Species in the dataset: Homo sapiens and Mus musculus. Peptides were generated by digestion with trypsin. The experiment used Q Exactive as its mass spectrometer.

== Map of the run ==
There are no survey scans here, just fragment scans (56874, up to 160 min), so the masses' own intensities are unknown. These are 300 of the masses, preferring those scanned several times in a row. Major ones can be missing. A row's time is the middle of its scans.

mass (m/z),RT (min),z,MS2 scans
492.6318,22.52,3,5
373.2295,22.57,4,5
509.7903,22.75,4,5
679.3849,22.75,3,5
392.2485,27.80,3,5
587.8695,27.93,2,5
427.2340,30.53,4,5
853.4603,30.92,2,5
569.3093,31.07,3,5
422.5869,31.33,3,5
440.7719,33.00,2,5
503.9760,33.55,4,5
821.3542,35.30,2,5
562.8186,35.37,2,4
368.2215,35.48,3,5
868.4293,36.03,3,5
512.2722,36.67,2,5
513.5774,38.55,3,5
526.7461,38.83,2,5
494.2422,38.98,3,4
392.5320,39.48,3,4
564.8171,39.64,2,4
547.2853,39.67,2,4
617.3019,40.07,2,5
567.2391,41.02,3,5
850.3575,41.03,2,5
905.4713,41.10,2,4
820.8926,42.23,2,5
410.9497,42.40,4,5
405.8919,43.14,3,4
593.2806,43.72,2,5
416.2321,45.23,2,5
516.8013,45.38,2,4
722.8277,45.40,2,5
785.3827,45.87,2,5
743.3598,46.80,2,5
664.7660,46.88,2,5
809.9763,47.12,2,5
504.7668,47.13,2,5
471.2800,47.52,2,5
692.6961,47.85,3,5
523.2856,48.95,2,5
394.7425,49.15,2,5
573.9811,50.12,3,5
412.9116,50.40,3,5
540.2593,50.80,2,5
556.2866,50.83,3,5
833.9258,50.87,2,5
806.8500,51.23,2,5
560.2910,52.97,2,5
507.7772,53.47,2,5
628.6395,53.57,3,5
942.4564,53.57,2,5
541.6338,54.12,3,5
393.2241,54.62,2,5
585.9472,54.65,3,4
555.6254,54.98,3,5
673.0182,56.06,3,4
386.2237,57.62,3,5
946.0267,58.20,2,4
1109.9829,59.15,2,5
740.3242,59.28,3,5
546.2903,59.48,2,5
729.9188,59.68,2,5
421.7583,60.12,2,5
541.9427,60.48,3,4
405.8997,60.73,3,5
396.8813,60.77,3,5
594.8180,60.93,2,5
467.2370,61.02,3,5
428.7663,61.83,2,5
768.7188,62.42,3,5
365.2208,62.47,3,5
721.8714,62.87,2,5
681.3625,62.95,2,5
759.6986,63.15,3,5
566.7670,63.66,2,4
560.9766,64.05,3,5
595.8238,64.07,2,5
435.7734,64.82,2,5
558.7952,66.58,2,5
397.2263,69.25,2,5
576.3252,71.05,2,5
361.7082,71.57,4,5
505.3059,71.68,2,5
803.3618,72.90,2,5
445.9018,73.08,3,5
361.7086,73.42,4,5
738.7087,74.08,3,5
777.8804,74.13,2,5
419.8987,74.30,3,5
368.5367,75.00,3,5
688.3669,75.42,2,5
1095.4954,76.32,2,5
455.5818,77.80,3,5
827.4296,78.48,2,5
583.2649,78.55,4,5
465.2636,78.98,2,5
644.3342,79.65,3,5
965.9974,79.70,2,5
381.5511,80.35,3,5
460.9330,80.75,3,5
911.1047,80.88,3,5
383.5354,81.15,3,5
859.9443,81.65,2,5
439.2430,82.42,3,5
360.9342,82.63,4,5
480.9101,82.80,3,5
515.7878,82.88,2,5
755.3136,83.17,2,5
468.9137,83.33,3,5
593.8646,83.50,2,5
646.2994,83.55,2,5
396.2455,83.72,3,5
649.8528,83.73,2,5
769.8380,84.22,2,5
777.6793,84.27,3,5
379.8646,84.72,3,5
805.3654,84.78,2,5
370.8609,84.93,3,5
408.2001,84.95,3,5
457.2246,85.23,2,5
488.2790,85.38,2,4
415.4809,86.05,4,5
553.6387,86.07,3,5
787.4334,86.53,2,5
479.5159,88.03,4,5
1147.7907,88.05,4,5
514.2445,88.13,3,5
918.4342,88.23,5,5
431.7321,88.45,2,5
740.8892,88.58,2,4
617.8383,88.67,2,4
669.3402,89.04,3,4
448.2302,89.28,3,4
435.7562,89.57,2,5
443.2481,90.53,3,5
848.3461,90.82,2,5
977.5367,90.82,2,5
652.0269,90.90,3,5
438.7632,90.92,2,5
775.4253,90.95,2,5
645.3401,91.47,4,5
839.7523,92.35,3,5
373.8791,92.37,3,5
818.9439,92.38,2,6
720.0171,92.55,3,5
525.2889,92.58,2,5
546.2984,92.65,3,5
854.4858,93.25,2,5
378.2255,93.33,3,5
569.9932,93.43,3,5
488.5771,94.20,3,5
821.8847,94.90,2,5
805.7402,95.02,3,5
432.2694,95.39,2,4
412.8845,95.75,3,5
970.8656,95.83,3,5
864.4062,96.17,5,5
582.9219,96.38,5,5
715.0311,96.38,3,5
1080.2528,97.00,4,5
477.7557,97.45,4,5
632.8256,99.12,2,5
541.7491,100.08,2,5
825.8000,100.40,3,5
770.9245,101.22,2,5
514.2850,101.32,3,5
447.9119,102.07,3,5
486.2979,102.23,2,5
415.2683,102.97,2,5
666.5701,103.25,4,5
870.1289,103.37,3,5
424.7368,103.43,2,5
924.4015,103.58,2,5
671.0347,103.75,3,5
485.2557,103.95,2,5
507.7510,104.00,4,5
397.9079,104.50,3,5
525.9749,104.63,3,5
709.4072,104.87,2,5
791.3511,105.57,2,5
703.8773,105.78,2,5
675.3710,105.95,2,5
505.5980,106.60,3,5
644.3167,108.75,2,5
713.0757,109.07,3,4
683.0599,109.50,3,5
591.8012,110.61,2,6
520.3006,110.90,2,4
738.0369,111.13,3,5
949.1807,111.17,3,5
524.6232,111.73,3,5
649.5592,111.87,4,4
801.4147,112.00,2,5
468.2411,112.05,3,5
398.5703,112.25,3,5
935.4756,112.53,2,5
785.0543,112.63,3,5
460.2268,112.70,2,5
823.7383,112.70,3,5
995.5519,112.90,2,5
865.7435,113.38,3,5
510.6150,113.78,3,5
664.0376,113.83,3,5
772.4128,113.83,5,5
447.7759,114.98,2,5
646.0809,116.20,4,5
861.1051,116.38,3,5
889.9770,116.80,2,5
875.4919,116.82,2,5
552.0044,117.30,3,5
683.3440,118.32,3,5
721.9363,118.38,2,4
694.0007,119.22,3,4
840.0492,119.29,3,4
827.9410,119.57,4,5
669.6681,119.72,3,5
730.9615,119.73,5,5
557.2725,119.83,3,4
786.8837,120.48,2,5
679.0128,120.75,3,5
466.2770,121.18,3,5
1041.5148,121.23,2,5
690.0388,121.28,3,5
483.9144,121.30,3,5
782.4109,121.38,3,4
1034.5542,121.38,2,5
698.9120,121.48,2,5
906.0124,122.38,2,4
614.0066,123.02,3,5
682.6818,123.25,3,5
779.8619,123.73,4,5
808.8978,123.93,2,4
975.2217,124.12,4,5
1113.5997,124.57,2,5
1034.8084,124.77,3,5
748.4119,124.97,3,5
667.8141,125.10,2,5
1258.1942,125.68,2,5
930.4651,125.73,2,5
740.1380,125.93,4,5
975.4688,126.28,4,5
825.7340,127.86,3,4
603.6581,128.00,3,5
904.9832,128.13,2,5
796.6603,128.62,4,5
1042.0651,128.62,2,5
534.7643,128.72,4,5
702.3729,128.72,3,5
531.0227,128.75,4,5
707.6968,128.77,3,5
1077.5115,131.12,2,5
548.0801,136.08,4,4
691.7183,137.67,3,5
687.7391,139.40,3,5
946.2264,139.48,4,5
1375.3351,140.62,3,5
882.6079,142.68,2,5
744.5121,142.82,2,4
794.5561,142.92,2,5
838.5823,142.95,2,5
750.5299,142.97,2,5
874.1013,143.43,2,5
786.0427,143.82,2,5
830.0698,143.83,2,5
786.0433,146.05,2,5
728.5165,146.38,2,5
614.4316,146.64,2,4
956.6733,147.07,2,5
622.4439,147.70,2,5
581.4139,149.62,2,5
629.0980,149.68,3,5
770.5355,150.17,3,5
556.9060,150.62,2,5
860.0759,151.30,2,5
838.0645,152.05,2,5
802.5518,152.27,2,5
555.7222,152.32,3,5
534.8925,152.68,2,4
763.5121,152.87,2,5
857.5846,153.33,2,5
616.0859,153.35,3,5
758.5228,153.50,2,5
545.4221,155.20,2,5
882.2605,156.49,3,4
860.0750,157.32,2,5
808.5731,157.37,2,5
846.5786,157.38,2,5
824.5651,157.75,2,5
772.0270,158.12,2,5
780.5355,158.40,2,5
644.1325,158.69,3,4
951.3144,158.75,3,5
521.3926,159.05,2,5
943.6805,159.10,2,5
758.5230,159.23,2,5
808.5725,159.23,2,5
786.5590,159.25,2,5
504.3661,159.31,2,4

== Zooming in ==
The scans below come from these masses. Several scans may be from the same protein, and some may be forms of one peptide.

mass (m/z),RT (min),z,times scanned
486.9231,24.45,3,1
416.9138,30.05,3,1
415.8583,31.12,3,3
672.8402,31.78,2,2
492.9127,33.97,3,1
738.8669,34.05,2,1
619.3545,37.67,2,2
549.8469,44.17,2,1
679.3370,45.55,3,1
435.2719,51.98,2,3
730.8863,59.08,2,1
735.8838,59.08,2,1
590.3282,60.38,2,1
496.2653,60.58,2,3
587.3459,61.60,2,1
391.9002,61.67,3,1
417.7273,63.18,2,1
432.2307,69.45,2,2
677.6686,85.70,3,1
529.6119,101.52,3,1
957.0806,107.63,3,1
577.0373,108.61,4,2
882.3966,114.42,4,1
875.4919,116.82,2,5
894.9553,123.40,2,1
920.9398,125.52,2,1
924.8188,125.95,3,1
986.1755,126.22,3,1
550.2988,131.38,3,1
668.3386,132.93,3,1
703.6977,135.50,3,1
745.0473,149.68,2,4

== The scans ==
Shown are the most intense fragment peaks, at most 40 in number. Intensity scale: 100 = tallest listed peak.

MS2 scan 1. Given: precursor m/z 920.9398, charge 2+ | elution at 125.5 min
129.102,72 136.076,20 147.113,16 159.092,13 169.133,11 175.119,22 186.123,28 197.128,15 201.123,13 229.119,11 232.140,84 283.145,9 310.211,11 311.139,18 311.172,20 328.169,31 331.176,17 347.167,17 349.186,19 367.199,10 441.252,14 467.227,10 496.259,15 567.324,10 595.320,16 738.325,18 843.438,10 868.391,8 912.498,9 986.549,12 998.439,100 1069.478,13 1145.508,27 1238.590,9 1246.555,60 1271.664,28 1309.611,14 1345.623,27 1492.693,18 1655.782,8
Assignment: GKYFVTFPYPYMN[Deamidated]GR, probability 0.99
Fragment assignments: {"y8": 998.439, "y2": 232.140, "y10": 1246.555, "b2": 186.123, "y9": 1145.508, "y11": 1345.623, "y1": 175.119, "imm(Y)": 136.076, "b3": 349.186, "y12": 1492.693, "y6": 738.325, "internal YF": 311.139, "y3": 347.167, "b3-H2O": 331.176, "b5": 595.320, "b4": 496.259, "internal VT": 201.123, "a5": 567.324, "b7": 843.438, "internal YF-CO": 283.145}

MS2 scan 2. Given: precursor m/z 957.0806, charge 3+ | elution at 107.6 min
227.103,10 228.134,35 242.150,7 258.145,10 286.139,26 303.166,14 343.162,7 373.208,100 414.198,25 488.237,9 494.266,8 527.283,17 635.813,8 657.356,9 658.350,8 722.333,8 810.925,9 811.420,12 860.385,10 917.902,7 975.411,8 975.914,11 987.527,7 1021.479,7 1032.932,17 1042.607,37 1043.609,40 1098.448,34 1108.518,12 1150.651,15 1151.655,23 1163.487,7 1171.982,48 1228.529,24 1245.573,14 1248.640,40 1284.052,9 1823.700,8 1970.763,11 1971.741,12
Assignment: ADVQLFMDDDSYSHHSGLEYADPEK, probability 0.99
Fragment assignments: {"y3": 373.208, "y20^2+": 1171.982, "internal VQ": 228.134, "y19^2+": 1098.448, "b3": 286.139, "b4": 414.198, "y21^2+": 1228.529, "b5": 527.283, "y18^2+": 1032.932, "y11": 1245.573, "y10": 1108.518, "y17^2+ M+1": 975.914, "y15^2+": 860.385, "internal PE": 227.103, "a3": 258.145, "y4": 488.237, "y22-NH3^2+": 1284.052, "y6": 722.333, "y17^2+": 975.411, "y9": 1021.479, "internal DVQ": 343.162, "y16^2+": 917.902, "internal QL": 242.150}

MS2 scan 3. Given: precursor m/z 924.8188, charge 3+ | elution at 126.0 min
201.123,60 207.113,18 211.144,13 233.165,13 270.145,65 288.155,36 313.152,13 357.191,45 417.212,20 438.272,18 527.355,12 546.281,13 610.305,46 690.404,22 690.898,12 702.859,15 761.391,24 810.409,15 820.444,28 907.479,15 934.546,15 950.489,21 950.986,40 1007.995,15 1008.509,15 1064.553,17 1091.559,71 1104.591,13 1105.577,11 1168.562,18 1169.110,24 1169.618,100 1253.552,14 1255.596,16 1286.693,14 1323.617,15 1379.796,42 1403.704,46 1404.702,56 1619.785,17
Assignment: SLSFPILNPALSQPSQ[Deamidated]PSSPLPGSHGR, probability 0.55 / SLSFPILNPALSQ[Deamidated]PSQPSSPLPGSHGR, probability 0.20 / SLSFPILN[Deamidated]PALSQPSQPSSPLPGSHGR, probability 0.10
Localization is not certain.
Fragment assignments under the best match: {"y23^2+": 1169.618, "y11": 1091.559, "b3-H2O": 270.145, "b2": 201.123, "y14": 1404.702, "y6": 610.305, "y19^2+": 950.986, "b3": 288.155, "y8": 820.444, "b4-H2O": 417.212, "internal PILN": 438.272, "y16": 1619.785, "y21^2+": 1064.553, "y9": 907.479, "y14^2+": 702.859, "y20^2+": 1007.995, "internal SQP": 313.152, "y11^2+": 546.281, "internal PI": 211.144}

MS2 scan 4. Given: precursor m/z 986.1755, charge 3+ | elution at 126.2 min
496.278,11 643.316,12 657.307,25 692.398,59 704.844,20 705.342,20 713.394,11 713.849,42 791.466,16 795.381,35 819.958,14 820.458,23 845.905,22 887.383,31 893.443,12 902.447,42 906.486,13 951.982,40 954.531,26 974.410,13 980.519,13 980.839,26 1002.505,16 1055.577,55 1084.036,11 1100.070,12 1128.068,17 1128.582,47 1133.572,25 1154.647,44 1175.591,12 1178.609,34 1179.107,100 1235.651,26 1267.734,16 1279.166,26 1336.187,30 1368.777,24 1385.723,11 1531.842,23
Assignment: SVVNSITGSSNVGDTLPTGQLSN[Deamidated]IPWRR, probability 0.75 / SVVNSITGSSNVGDTLPTGQ[Deamidated]LSNIPWRR, probability 0.15
Localization is not certain.
Fragment assignments under the best match: {"y22^2+": 1179.107, "y21^2+": 1128.582, "y25^2+": 1336.187, "y23^2+": 1235.651, "y24^2+": 1279.166, "y14^2+": 820.458, "y16^2+": 906.486, "y20^2+": 1100.070, "y26^2+": 1385.723, "y12^2+": 713.394}

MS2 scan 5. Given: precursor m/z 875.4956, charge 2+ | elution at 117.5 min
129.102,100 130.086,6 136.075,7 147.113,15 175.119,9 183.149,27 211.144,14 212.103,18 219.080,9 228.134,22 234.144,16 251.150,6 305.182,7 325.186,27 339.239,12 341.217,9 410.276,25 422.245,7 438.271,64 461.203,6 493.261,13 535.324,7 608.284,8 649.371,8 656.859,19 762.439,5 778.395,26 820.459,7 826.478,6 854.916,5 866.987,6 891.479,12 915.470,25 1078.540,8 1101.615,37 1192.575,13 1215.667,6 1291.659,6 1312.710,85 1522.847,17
Assignment: NLPIYPLDIVRKMR and a sodium ion in place of a proton (+21.982 Da), position not fixed by the fragments, probability 0.40
Fragment assignments: {"y10": 1312.710, "b4": 438.271, "b3": 325.186, "a4": 410.276, "b2": 228.134, "y10^2+": 656.859, "y12": 1522.847, "y1": 175.119, "imm(Y)": 136.075, "prec-NH3^2+": 866.987}

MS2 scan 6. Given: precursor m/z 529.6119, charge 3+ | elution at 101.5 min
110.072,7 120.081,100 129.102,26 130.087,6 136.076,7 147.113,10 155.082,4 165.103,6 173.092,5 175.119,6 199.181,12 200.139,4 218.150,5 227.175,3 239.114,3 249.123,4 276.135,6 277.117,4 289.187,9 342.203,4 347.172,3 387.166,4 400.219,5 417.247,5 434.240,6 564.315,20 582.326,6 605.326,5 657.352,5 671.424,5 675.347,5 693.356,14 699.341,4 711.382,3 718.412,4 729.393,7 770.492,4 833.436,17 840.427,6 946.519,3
Assignment: EALKTGFFEFQAAK, probability 0.99
Fragment assignments: {"imm(F)": 120.081, "y1-H2O": 129.102, "y5": 564.315, "y6": 693.356, "y1": 147.113, "y3": 289.187, "y13^2+": 729.393, "y1-NH3": 130.087, "b6-H2O": 582.326, "y7": 840.427, "internal FQ": 276.135, "internal KTGF": 434.240, "y2": 218.150, "a2": 173.092, "y6-H2O": 675.347, "y4-NH3": 400.219, "y4": 417.247, "internal FE": 277.117, "internal FE-CO": 249.123, "y2-H2O": 200.139, "internal FQA": 347.172}

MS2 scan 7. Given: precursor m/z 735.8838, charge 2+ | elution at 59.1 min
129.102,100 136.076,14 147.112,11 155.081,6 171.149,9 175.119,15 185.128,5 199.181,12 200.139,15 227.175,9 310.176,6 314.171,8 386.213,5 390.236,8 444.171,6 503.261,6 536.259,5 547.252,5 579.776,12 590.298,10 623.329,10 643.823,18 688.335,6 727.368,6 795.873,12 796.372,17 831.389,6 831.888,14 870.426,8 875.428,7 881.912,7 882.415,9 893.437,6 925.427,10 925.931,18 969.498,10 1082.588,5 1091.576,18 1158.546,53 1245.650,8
Assignment: LAKPGEGLDSPMGAK, probability 0.90
Fragment assignments: {"y1-H2O": 129.102, "y12": 1158.546, "y13^2+": 643.823, "y2-H2O": 200.139, "y12^2+": 579.776, "y1": 147.112, "y6": 590.298, "y9": 875.428, "prec-NH3^2+": 727.368, "y5": 503.261, "b2": 185.128}

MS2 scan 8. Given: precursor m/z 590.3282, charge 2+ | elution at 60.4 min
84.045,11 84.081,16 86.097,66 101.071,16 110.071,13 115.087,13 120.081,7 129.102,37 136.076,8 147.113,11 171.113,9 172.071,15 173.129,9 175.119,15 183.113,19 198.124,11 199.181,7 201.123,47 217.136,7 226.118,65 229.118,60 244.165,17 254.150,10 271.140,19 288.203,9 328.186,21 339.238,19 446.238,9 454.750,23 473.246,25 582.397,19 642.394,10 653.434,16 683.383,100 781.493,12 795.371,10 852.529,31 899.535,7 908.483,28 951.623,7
Assignment: ISAPQPIPSNR, probability 0.99
Fragment assignments: {"y6": 683.383, "imm(L/I)": 86.097, "internal PQ": 226.118, "b2": 201.123, "y4": 473.246, "y8^2+": 454.750, "b2-H2O": 183.113, "a3": 244.165, "imm(Q)": 101.071, "y1": 175.119, "internal PQ-CO": 198.124, "imm(Q-NH3)": 84.045, "b3-H2O": 254.150, "a2": 173.129, "y8-NH3^2+": 446.238}
Probably mixed in: DLVAQAPLKPK/2 at m/z 590.36, with y1 147.113, b2 229.118, b3 328.186, y5 582.397, y6 653.434, y7 781.493, y8 852.529

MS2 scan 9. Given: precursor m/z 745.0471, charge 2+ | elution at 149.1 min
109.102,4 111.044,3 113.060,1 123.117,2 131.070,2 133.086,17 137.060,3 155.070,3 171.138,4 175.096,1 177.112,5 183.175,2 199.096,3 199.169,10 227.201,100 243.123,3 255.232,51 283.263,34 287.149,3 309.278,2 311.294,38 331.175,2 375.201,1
Assignment: no confident match

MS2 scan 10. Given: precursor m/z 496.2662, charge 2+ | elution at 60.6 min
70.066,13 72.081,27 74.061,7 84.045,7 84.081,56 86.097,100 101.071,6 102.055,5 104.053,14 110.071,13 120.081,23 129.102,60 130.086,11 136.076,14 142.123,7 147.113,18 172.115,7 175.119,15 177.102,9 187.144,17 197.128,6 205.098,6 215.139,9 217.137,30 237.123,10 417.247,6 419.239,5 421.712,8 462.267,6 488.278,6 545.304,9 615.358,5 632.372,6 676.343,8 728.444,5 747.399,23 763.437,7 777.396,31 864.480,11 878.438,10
Assignment: ITTMQLER, probability 0.90 / MIDAVVTSR, probability 0.05
Another sequence also explains some of the peaks.
Fragment assignments under the best match: {"imm(L/I)": 86.097, "y6": 777.396, "a2": 187.144, "y1": 175.119, "imm(M)": 104.053, "y7": 878.438, "b2": 215.139, "y4": 545.304, "y5": 676.343, "imm(E-H2O)": 84.045, "imm(T)": 74.061, "b2-H2O": 197.128, "y3": 417.247, "imm(Q)": 101.071, "imm(E)": 102.055}

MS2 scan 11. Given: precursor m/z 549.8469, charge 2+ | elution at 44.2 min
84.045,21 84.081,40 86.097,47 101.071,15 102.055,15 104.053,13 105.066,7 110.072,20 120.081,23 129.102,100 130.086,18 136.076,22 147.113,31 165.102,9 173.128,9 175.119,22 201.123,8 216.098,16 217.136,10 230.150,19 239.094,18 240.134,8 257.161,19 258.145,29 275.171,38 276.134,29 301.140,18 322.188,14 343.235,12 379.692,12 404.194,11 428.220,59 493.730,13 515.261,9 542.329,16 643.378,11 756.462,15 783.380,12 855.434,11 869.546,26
Assignment: TKLITPQVAK, probability 0.99
Fragment assignments: {"y1-H2O": 129.102, "imm(L/I)": 86.097, "imm(K-NH3)": 84.081, "y1": 147.113, "y8": 869.546, "imm(Q-NH3)": 84.045, "b2": 230.150, "y1-NH3": 130.086, "y5": 542.329, "y7": 756.462, "imm(Q)": 101.071, "b3": 343.235, "y6": 643.378, "y2-NH3": 201.123}

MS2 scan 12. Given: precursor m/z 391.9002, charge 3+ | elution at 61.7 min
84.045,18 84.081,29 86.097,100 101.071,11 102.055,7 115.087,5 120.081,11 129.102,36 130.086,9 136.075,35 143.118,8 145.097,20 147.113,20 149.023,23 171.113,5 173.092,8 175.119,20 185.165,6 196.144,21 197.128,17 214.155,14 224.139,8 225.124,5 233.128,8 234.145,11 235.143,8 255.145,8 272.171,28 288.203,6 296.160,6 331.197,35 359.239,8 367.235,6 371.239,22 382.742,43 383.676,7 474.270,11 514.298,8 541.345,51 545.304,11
Assignment: LKVLEPYPSK, probability 0.90
Fragment assignments: {"imm(L/I)": 86.097, "y1-H2O": 129.102, "y3": 331.197, "imm(Y)": 136.075, "imm(K-NH3)": 84.081, "y1": 147.113, "imm(E-H2O)": 84.045, "y2": 234.145, "y1-NH3": 130.086, "b9^2+": 514.298, "imm(E)": 102.055, "y5^2+": 296.160}

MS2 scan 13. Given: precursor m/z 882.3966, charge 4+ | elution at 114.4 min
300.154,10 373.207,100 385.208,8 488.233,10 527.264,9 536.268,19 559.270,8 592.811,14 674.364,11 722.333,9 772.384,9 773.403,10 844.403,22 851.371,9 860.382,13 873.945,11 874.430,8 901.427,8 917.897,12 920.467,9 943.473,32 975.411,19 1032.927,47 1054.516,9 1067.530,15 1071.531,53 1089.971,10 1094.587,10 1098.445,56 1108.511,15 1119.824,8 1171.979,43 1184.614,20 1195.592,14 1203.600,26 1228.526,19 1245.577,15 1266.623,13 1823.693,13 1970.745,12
Compared with scan 2, the neutral mass is about 657.34 Da heavier. The peaks in common include scan 2's y11, y15^2+, y16^2+, y17^2+, y18^2+, y19^2+, y20^2+ and y21^2+. Shifted by that mass: that scan's b3 to 943.473 (b9 here), b4 to 1071.531 (b10 here), b5 to 1184.614 (b11 here).
Assignment: GLETEKADVQLFMDDDSYSHHSGLEYADPEK, probability 0.99
Fragment assignments: {"y3": 373.207, "y19^2+": 1098.445, "b10": 1071.531, "y18^2+": 1032.927, "y20^2+": 1171.979, "b9": 943.473, "b8": 844.403, "b11": 1184.614, "b10^2+": 536.268, "y17^2+": 975.411, "y21^2+": 1228.526, "y11": 1245.577, "y10": 1108.511, "b11^2+": 592.811, "y15^2+": 860.382, "y16^2+": 917.897, "b3": 300.154, "y4": 488.233, "y6": 722.333, "y7": 851.371, "b10-H2O^2+": 527.264, "y5": 559.270}

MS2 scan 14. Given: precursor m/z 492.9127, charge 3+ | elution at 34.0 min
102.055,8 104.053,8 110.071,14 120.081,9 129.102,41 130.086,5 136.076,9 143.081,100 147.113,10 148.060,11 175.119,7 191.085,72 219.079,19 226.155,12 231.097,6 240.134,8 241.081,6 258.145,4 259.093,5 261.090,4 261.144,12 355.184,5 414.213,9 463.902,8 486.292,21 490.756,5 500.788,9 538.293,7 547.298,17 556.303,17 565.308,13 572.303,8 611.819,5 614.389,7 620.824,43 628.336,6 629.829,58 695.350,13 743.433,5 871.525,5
Assignment: SMEEEKEKPKLE, probability 0.99
Fragment assignments: {"a2": 191.085, "y10^2+": 629.829, "y10-H2O^2+": 620.824, "y4": 486.292, "b2": 219.079, "y9-H2O^2+": 556.303, "y11^2+": 695.350, "y9^2+": 565.308, "internal KP": 226.155, "y2": 261.144, "y1": 148.060, "y8^2+": 500.788, "internal EK-H2O": 240.134, "imm(E)": 102.055, "imm(M)": 104.053, "y11^3+": 463.902, "y5": 614.389, "internal EE-CO": 231.097, "internal EE-H2O": 241.081, "y6": 743.433, "y7": 871.525, "internal EE": 259.093, "internal ME": 261.090, "internal EK": 258.145}

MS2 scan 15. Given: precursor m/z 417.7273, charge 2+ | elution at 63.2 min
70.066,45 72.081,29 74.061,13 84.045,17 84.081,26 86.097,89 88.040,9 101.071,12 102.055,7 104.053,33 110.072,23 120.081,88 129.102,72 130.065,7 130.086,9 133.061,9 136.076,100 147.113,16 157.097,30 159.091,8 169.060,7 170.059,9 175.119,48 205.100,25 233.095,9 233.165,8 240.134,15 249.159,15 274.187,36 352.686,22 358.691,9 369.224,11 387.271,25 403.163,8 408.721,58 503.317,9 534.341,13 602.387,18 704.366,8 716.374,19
Assignment: QGDFLVR, probability 0.95
Fragment assignments: {"imm(L/I)": 86.097, "imm(F)": 120.081, "prec-H2O^2+": 408.721, "y1": 175.119, "y2": 274.187, "imm(V)": 72.081, "y3": 387.271, "imm(Q-NH3)": 84.045, "y4": 534.341, "a1": 101.071, "imm(D)": 88.040, "b2-NH3": 169.060}

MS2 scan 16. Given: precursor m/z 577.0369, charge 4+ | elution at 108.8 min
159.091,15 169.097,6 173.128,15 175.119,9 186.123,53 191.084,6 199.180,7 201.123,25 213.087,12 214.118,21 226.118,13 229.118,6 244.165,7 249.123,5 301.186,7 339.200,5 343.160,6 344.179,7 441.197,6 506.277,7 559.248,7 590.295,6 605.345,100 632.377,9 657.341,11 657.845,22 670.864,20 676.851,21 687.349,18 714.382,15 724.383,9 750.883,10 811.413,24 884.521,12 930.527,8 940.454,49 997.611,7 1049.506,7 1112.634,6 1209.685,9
Assignment: FEGTGFSNIPQLIDHHYTTK, probability 0.60
Fragment assignments: {"y11^2+": 676.851, "y12-H2O^2+": 724.383, "a2": 249.123}

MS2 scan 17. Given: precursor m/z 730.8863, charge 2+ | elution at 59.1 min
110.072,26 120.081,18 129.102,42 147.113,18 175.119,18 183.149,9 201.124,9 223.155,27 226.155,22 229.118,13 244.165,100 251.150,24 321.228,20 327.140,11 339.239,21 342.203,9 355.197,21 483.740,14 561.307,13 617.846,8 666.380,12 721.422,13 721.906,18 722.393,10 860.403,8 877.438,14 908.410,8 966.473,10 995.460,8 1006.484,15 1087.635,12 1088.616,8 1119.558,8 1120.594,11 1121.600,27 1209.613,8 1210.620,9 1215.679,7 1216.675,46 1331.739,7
Assignment: EVLLEASEETGKR, probability 0.90
Fragment assignments: {"y1": 175.119, "y9": 1006.484, "y8": 877.438, "b2": 229.118, "a2": 201.124, "b3": 342.203, "y10": 1119.558, "y8-NH3": 860.403, "y12": 1331.739}

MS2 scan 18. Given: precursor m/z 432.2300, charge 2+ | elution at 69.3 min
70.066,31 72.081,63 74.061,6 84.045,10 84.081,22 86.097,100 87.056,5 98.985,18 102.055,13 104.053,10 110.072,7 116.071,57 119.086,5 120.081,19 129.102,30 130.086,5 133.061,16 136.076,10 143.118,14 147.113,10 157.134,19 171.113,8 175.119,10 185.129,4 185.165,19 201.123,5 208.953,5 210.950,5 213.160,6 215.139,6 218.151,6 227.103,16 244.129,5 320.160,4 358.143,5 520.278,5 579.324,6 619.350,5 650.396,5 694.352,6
Assignment: KDYLVEP, probability 0.95
Fragment assignments: {"imm(L/I)": 86.097, "imm(V)": 72.081, "y1": 116.071, "imm(P)": 70.066, "imm(K-NH3)": 84.081, "internal LV-CO": 185.165, "b2-NH3": 227.103, "imm(E)": 102.055, "imm(E-H2O)": 84.045, "imm(Y)": 136.076, "internal LV": 213.160, "b4": 520.278, "b5": 619.350, "b2": 244.129}

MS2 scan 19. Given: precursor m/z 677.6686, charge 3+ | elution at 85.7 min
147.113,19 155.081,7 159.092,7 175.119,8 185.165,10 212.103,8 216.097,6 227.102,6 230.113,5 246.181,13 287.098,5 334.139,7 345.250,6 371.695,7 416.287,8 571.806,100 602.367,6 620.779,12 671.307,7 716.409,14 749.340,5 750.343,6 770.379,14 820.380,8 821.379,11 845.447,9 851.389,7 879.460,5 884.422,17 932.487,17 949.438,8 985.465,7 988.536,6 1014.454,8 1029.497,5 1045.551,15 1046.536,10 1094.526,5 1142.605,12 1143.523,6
Assignment: GGGDIRDVNTNSENWAVVK, probability 0.99
Fragment assignments: {"y1": 147.113, "b9": 884.422, "y8": 932.487, "y6": 716.409, "b8": 770.379, "y2": 246.181, "y9": 1046.536, "y7": 845.447, "y4": 416.287, "b7": 671.307, "b10": 985.465, "imm(W)": 159.092, "y3": 345.250, "y5": 602.367, "y9-NH3": 1029.497, "b4": 287.098}

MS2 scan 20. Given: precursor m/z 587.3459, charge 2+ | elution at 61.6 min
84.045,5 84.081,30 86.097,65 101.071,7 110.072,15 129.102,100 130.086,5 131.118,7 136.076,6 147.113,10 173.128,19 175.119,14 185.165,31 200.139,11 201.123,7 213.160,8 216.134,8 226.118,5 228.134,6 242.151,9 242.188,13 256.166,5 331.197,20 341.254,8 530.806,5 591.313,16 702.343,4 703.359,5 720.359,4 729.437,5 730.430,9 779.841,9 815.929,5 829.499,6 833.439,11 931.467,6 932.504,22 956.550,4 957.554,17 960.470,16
Assignment: LKVLEPYPSK, probability 0.99
Fragment assignments: {"y1-H2O": 129.102, "imm(L/I)": 86.097, "imm(K-NH3)": 84.081, "y8": 932.504, "y3": 331.197, "y5": 591.313, "b2": 242.188, "y7": 833.439, "y1": 147.113, "y2-H2O": 216.134, "b3": 341.254, "imm(Y)": 136.076, "imm(E-H2O)": 84.045, "y9^2+": 530.806, "y1-NH3": 130.086, "y6": 720.359, "y6-H2O": 702.343}

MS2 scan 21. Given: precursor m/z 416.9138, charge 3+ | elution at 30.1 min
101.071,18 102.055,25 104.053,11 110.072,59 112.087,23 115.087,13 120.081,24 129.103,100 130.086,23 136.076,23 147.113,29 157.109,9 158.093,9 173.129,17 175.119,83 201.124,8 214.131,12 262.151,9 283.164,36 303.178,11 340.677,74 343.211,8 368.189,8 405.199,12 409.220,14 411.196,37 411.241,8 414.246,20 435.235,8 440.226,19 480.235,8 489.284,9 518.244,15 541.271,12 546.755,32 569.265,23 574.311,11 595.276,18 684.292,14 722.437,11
Assignment: RRPPNTLAAPR, probability 0.99
Fragment assignments: {"y1": 175.119, "imm(R-NH3)": 112.087, "y4": 414.246, "b9^2+": 489.284, "b2^2+": 157.109, "y1-NH3": 158.093, "prec-NH3^3+": 411.241, "y3": 343.211}
Probably mixed in: RGPEEDRFSR/3 at m/z 416.87, with b2 214.131, y2 262.151, y3 409.220, b4 440.226, b5 569.265, b6 684.292

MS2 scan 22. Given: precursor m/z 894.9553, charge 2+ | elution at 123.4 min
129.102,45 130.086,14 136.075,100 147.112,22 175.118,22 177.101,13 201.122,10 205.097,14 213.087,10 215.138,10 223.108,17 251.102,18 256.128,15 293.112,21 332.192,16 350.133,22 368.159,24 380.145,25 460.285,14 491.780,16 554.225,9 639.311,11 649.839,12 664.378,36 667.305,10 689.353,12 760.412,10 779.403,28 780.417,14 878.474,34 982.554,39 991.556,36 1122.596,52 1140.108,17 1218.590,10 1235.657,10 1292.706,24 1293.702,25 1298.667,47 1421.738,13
Assignment: GFYEGIMLVDGFKGQK, probability 0.99
Fragment assignments: {"imm(Y)": 136.075, "y10": 1122.596, "y1-H2O": 129.102, "y6": 664.378, "y9": 991.556, "y8": 878.474, "y7": 779.403, "y12 M+1": 1293.702, "y12": 1292.706, "b3": 368.159, "internal YEG": 350.133, "y1": 147.112, "internal YE": 293.112, "y3": 332.192, "y4": 460.285, "b2": 205.097, "y1-NH3": 130.086, "a2": 177.101, "y13": 1421.738, "a6": 639.311, "b6": 667.305, "b5": 554.225}

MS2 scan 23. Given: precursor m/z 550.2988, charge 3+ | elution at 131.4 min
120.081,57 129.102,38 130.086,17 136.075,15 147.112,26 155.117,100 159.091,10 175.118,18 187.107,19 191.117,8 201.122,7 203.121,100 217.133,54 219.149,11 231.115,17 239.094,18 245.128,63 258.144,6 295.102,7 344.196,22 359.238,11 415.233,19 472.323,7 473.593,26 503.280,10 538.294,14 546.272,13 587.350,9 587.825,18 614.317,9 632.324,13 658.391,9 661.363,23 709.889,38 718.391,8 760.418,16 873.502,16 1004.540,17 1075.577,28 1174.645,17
Assignment: VMPFVAMIKENLEK, probability 0.99
Fragment assignments: {"a2": 203.121, "internal PF": 245.128, "imm(F)": 120.081, "internal PF-CO": 217.133, "y1-H2O": 129.102, "y12^2+": 709.889, "y9": 1075.577, "y12^3+": 473.593, "y1": 147.112, "y11^2+": 661.363, "internal PFV": 344.196, "internal PFVA": 415.233, "y10^2+": 587.825, "b2": 231.115, "y10": 1174.645, "y1-NH3": 130.086, "y8": 1004.540, "y6": 760.418, "y7": 873.502, "y9^2+": 538.294, "internal PFVAM": 546.272, "y5": 632.324, "y4": 503.280, "y5-H2O": 614.317, "y2-H2O": 258.144}

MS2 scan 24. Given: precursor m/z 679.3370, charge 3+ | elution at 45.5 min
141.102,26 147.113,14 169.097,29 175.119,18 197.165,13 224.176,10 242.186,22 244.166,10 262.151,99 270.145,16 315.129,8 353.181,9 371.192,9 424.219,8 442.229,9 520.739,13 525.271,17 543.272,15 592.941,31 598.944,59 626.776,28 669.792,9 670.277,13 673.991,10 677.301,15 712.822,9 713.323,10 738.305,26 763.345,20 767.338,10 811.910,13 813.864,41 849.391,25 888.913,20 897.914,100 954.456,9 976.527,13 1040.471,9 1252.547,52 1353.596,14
Assignment: KLPATTATPDSSKTEMDSR, probability 0.99
Fragment assignments: {"y17^2+": 897.914, "y2": 262.151, "y17^3+": 598.944, "y11": 1252.547, "y15^2+": 813.864, "internal PA": 169.097, "y11^2+": 626.776, "y6": 738.305, "internal PA-CO": 141.102, "y16^2+": 849.391, "b2": 242.186, "y17-H2O^2+": 888.913, "y14^2+": 763.345, "y1": 175.119, "internal PAT": 270.145, "y12^2+": 677.301, "y12": 1353.596, "y9^2+": 520.739, "b2-H2O": 224.176, "y13^2+ M+1": 713.323, "y9": 1040.471, "y13^2+": 712.822, "internal PATT": 371.192, "y18^2+": 954.456, "internal PATTA": 442.229}

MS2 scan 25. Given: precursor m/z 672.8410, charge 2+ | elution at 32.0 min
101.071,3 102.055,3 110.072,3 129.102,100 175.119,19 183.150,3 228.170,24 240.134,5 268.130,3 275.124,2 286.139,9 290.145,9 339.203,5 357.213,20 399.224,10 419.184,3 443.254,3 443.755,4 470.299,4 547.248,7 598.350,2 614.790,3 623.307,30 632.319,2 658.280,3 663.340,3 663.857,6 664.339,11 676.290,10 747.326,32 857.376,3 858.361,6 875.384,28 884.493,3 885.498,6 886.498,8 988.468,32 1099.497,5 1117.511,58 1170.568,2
Assignment: VKELQAEQEDR, probability 0.99
Fragment assignments: {"y9": 1117.511, "y8": 988.468, "y6": 747.326, "y10^2+": 623.307, "y7": 875.384, "b2": 228.170, "b3": 357.213, "y1": 175.119, "y5": 676.290, "y2": 290.145, "y4": 547.248, "y7-NH3": 858.361, "b3-H2O": 339.203, "y9-H2O": 1099.497, "b4": 470.299, "imm(Q)": 101.071, "y10-NH3^2+": 614.790, "y3": 419.184, "y7-H2O": 857.376, "imm(E)": 102.055, "y5-H2O": 658.280, "b5": 598.350, "b10": 1170.568}

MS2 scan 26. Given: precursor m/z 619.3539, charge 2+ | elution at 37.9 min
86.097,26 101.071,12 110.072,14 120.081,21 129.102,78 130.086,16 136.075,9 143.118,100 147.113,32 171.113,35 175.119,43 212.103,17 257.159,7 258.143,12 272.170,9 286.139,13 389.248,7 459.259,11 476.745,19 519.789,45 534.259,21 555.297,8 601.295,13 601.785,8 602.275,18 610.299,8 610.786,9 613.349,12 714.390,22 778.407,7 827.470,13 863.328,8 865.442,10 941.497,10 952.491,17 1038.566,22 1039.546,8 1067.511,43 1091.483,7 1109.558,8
Assignment: KAPNLTAQAAPR, probability 0.99
Fragment assignments: {"y10^2+": 519.789, "y1": 175.119, "imm(L/I)": 86.097, "y10": 1038.566, "y7": 714.390, "y8": 827.470, "y6": 613.349, "imm(Q)": 101.071, "y2": 272.170, "y11^2+": 555.297}

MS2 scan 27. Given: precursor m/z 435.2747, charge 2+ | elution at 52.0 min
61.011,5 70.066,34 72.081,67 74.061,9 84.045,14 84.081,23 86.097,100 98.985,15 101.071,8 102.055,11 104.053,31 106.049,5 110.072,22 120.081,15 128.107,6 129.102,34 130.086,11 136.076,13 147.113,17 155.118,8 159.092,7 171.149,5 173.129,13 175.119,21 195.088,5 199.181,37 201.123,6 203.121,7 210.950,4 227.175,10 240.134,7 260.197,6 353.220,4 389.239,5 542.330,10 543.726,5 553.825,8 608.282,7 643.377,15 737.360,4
Compared with scan 11, this peptide measures about 229.14 Da lighter. Recurring here: scan 11's y1, y5 and y6.
Assignment: LITPQVAK, probability 0.90
Fragment assignments: {"imm(L/I)": 86.097, "imm(V)": 72.081, "a2": 199.181, "y1-H2O": 129.102, "imm(P)": 70.066, "imm(K-NH3)": 84.081, "y1": 147.113, "y6": 643.377, "imm(Q-NH3)": 84.045, "y1-NH3": 130.086, "b2": 227.175, "y5": 542.330, "imm(T)": 74.061, "imm(Q)": 101.071, "y2-NH3": 201.123}

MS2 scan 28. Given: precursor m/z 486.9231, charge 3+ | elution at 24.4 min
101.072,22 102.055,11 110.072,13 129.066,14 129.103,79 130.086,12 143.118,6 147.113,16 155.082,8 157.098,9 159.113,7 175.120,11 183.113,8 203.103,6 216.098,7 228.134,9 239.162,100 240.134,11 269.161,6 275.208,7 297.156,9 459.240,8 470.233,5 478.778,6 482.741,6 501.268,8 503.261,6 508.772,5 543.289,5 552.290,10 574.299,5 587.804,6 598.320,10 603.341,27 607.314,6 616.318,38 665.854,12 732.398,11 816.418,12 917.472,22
Assignment: GAVGASVTSSTHEKK, probability 0.99
Fragment assignments: {"y1-H2O": 129.103, "y12^2+": 616.318, "y8": 917.472, "a2": 101.072, "y1": 147.113, "b2": 129.066, "imm(H)": 110.072, "y7": 816.418, "y1-NH3": 130.086, "y13^2+": 665.854, "imm(E)": 102.055, "y10^2+": 552.290, "b3": 228.134, "y8^2+": 459.240, "internal GAS": 216.098, "y2": 275.208, "y11^2+": 587.804, "y12-H2O^2+": 607.314, "y9^2+": 508.772, "y10-H2O^2+": 543.289}

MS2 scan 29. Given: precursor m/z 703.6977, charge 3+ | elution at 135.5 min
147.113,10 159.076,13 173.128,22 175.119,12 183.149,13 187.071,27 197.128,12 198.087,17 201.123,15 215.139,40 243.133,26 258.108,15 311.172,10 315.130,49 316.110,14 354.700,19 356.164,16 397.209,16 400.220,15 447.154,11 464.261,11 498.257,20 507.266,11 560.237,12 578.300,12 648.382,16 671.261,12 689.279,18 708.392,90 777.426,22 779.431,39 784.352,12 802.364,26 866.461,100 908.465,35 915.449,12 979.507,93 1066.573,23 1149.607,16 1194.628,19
Assignment: ELMGEEILGASLSAPLTSYK, probability 0.99
Fragment assignments: {"y8": 866.461, "y6": 708.392, "a2": 215.139, "y7": 779.431, "b2": 243.133, "b7": 802.364, "y10": 1066.573, "internal SL-CO": 173.128, "y4": 498.257, "y12": 1194.628, "y6^2+": 354.700, "b6": 689.279, "y3": 397.209, "b3-H2O": 356.164, "internal SL": 201.123, "internal AS": 159.076, "b5": 560.237, "b7-H2O": 784.352, "b8": 915.449, "internal MGEE": 447.154, "y1": 147.113}
Probably mixed in: DAAGIAMEAIAFAR/2 at m/z 703.86, with y1 175.119, b2 187.071, b3 258.108, b4 315.130, y4 464.261, y6 648.382, y7 777.426, y8 908.465, y9 979.507, y11 1149.607

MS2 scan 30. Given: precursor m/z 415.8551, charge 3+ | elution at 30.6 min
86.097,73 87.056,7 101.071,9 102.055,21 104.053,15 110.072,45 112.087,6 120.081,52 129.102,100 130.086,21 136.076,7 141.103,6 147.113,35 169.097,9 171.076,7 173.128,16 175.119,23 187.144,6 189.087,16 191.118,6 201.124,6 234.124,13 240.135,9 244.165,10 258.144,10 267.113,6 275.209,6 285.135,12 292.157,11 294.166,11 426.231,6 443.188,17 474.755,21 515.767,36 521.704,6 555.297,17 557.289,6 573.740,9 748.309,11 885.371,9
Assignment: VNFHEDDNQK, probability 0.90
Fragment assignments: {"y1-H2O": 129.102, "imm(F)": 120.081, "imm(H)": 110.072, "y1": 147.113, "y1-NH3": 130.086, "imm(E)": 102.055, "y7^2+": 443.188, "y6": 748.309, "y2-NH3": 258.144, "imm(Q)": 101.071, "y9^2+": 573.740, "y7": 885.371, "imm(N)": 87.056}

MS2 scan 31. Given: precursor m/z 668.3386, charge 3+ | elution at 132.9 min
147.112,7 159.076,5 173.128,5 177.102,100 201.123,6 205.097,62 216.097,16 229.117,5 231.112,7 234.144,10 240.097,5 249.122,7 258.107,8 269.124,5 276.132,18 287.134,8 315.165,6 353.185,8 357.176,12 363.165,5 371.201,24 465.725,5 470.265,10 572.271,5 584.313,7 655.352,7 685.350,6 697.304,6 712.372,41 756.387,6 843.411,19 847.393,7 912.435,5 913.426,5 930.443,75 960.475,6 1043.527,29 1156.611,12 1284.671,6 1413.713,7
Assignment: GFASQVEQLISMGANVHSK, probability 0.99
Fragment assignments: {"a2": 177.102, "y9": 930.443, "b2": 205.097, "y7": 712.372, "y10": 1043.527, "y3": 371.201, "y8": 843.411, "b3": 276.132, "internal SQ": 216.097, "internal QVE": 357.176, "y11": 1156.611, "y2": 234.144, "internal EQ": 258.107, "internal ASQ": 287.134, "y13": 1413.713, "b8": 847.393, "y6": 655.352, "y5": 584.313, "y1": 147.112, "b9": 960.475, "internal IS": 201.123, "internal SQV": 315.165, "y12": 1284.671, "b4": 363.165, "internal AS": 159.076, "y9^2+": 465.725, "internal IS-CO": 173.128, "y9-H2O": 912.435, "internal VE": 229.117, "internal EQ-H2O": 240.097, "internal ASQ-H2O": 269.124}

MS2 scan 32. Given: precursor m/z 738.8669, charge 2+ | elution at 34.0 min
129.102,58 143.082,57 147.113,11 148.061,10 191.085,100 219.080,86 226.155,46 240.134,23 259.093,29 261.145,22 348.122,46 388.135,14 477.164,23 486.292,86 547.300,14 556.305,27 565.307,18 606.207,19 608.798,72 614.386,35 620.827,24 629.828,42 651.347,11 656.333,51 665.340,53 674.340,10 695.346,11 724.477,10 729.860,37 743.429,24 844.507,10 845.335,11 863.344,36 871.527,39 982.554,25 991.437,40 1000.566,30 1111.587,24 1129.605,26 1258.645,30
The same neutral mass as scan 14, at another charge and at about the same time. Shared peaks include scan 14's y2, y4, y5, y6, y7, y9^2+, y10^2+ and y11^2+.
Assignment: SMEEEKEKPKLE, probability 0.99
Fragment assignments: {"a2": 191.085, "y4": 486.292, "b2": 219.080, "b10^2+": 608.798, "b11^2+": 665.340, "b11-H2O^2+": 656.333, "b3": 348.122, "internal KP": 226.155, "y10^2+": 629.828, "b8": 991.437, "y7": 871.527, "prec-H2O^2+": 729.860, "b7": 863.344, "y5": 614.386, "y8": 1000.566, "y10": 1258.645, "internal EE": 259.093, "y9-H2O^2+": 556.305, "y9": 1129.605, "y8-H2O": 982.554, "y10-H2O^2+": 620.827, "y6": 743.429, "b4": 477.164, "y2": 261.145, "b5": 606.207, "y9^2+": 565.307, "internal EEE": 388.135, "b7-H2O": 845.335, "y11^2+": 695.346, "y1": 148.061}

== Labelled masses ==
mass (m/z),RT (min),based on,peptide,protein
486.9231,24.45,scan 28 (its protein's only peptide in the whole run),GAVGASVTSSTHEKK,POLR3B (rests on one peptide)
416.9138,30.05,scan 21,RRPPNTLAAPR,SHANK2
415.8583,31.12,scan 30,VNFHEDDNQK,IBTK
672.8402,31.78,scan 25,VKELQAEQEDR,HDLBP
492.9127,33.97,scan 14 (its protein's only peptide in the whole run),SMEEEKEKPKLE,AIG1 (rests on one peptide)
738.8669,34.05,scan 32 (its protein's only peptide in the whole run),SMEEEKEKPKLE,AIG1 (rests on one peptide)
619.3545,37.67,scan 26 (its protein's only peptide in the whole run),KAPNLTAQAAPR,NAA80 (rests on one peptide)
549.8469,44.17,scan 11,TKLITPQVAK,PATL1
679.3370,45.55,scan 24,KLPATTATPDSSKTEMDSR,SH3KBP1
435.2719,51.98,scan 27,LITPQVAK,PATL1
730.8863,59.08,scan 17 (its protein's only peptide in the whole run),EVLLEASEETGKR,URI1 (rests on one peptide)
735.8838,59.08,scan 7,LAKPGEGLDSPMGAK,SHANK2
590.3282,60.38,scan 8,ISAPQPIPSNR,IBTK
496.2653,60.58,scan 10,ITTMQLER,EIF3A
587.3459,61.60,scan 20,LKVLEPYPSK,LARS1
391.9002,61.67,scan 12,LKVLEPYPSK,LARS1
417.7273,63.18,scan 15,QGDFLVR,FER
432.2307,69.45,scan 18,KDYLVEP,ACOT9
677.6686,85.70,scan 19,GGGDIRDVNTNSENWAVVK,YTHDC2
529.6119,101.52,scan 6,EALKTGFFEFQAAK,LARS1
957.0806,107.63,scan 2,ADVQLFMDDDSYSHHSGLEYADPEK,CAV2
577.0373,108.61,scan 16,FEGTGFSNIPQLIDHHYTTK (uncertain),"FER, if the peptide is right"
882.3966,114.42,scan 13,GLETEKADVQLFMDDDSYSHHSGLEYADPEK,CAV2
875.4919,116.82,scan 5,"NLPIYPLDIVRKMR and a sodium ion in place of a proton (+21.982 Da), position not fixed by the fragments (only a guess)","PTPN3, if the peptide is right"
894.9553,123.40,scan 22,GFYEGIMLVDGFKGQK,LARS1
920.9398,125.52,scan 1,GKYFVTFPYPYMN[Deamidated]GR,LARS1
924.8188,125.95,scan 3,SLSFPILNPALSQPSQ[Deamidated]PSSPLPGSHGR (site uncertain),RNF214
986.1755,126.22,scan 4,SVVNSITGSSNVGDTLPTGQLSN[Deamidated]IPWRR (site uncertain),AP3M1
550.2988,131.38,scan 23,VMPFVAMIKENLEK,LARS1
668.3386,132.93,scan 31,GFASQVEQLISMGANVHSK,YTHDC2
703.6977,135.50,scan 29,ELMGEEILGASLSAPLTSYK,LARS1
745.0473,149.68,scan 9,no label,-

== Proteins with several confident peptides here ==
- Scans 1, 6, 12, 20, 22, 23 and 29: 6 peptides of Leucine--tRNA ligase, cytoplasmic (LARS1, Q9P2J5). These scans cover residues 44-58, 269-278, 351-370, 471-486, 819-832 and 989-1002 of its 1176 residues.
- Scans 2 and 13: 2 peptides of Caveolin-2 (CAV2, P51636). These scans cover residues 2-32 of its 162 residues.
- Scans 7 and 21: 2 peptides of SH3 and multiple ankyrin repeat domains protein 2 (SHANK2, Q9UPX8). These scans cover residues 405-415 and 1639-1653 of its 1849 residues.
- Scans 8 and 30: 2 peptides of Inhibitor of Bruton tyrosine kinase (IBTK, Q9P2D0). These scans cover residues 671-680 and 1088-1098 of its 1353 residues.
- Scans 11 and 27: 2 peptides of Protein PAT1 homolog 1 (PATL1, Q86TB9). These scans cover residues 459-468 of its 770 residues.
- Scans 19 and 31: 2 peptides of 3'-5' RNA helicase YTHDC2 (YTHDC2, Q9H6S0). These scans cover residues 518-536 and 954-972 of its 1430 residues.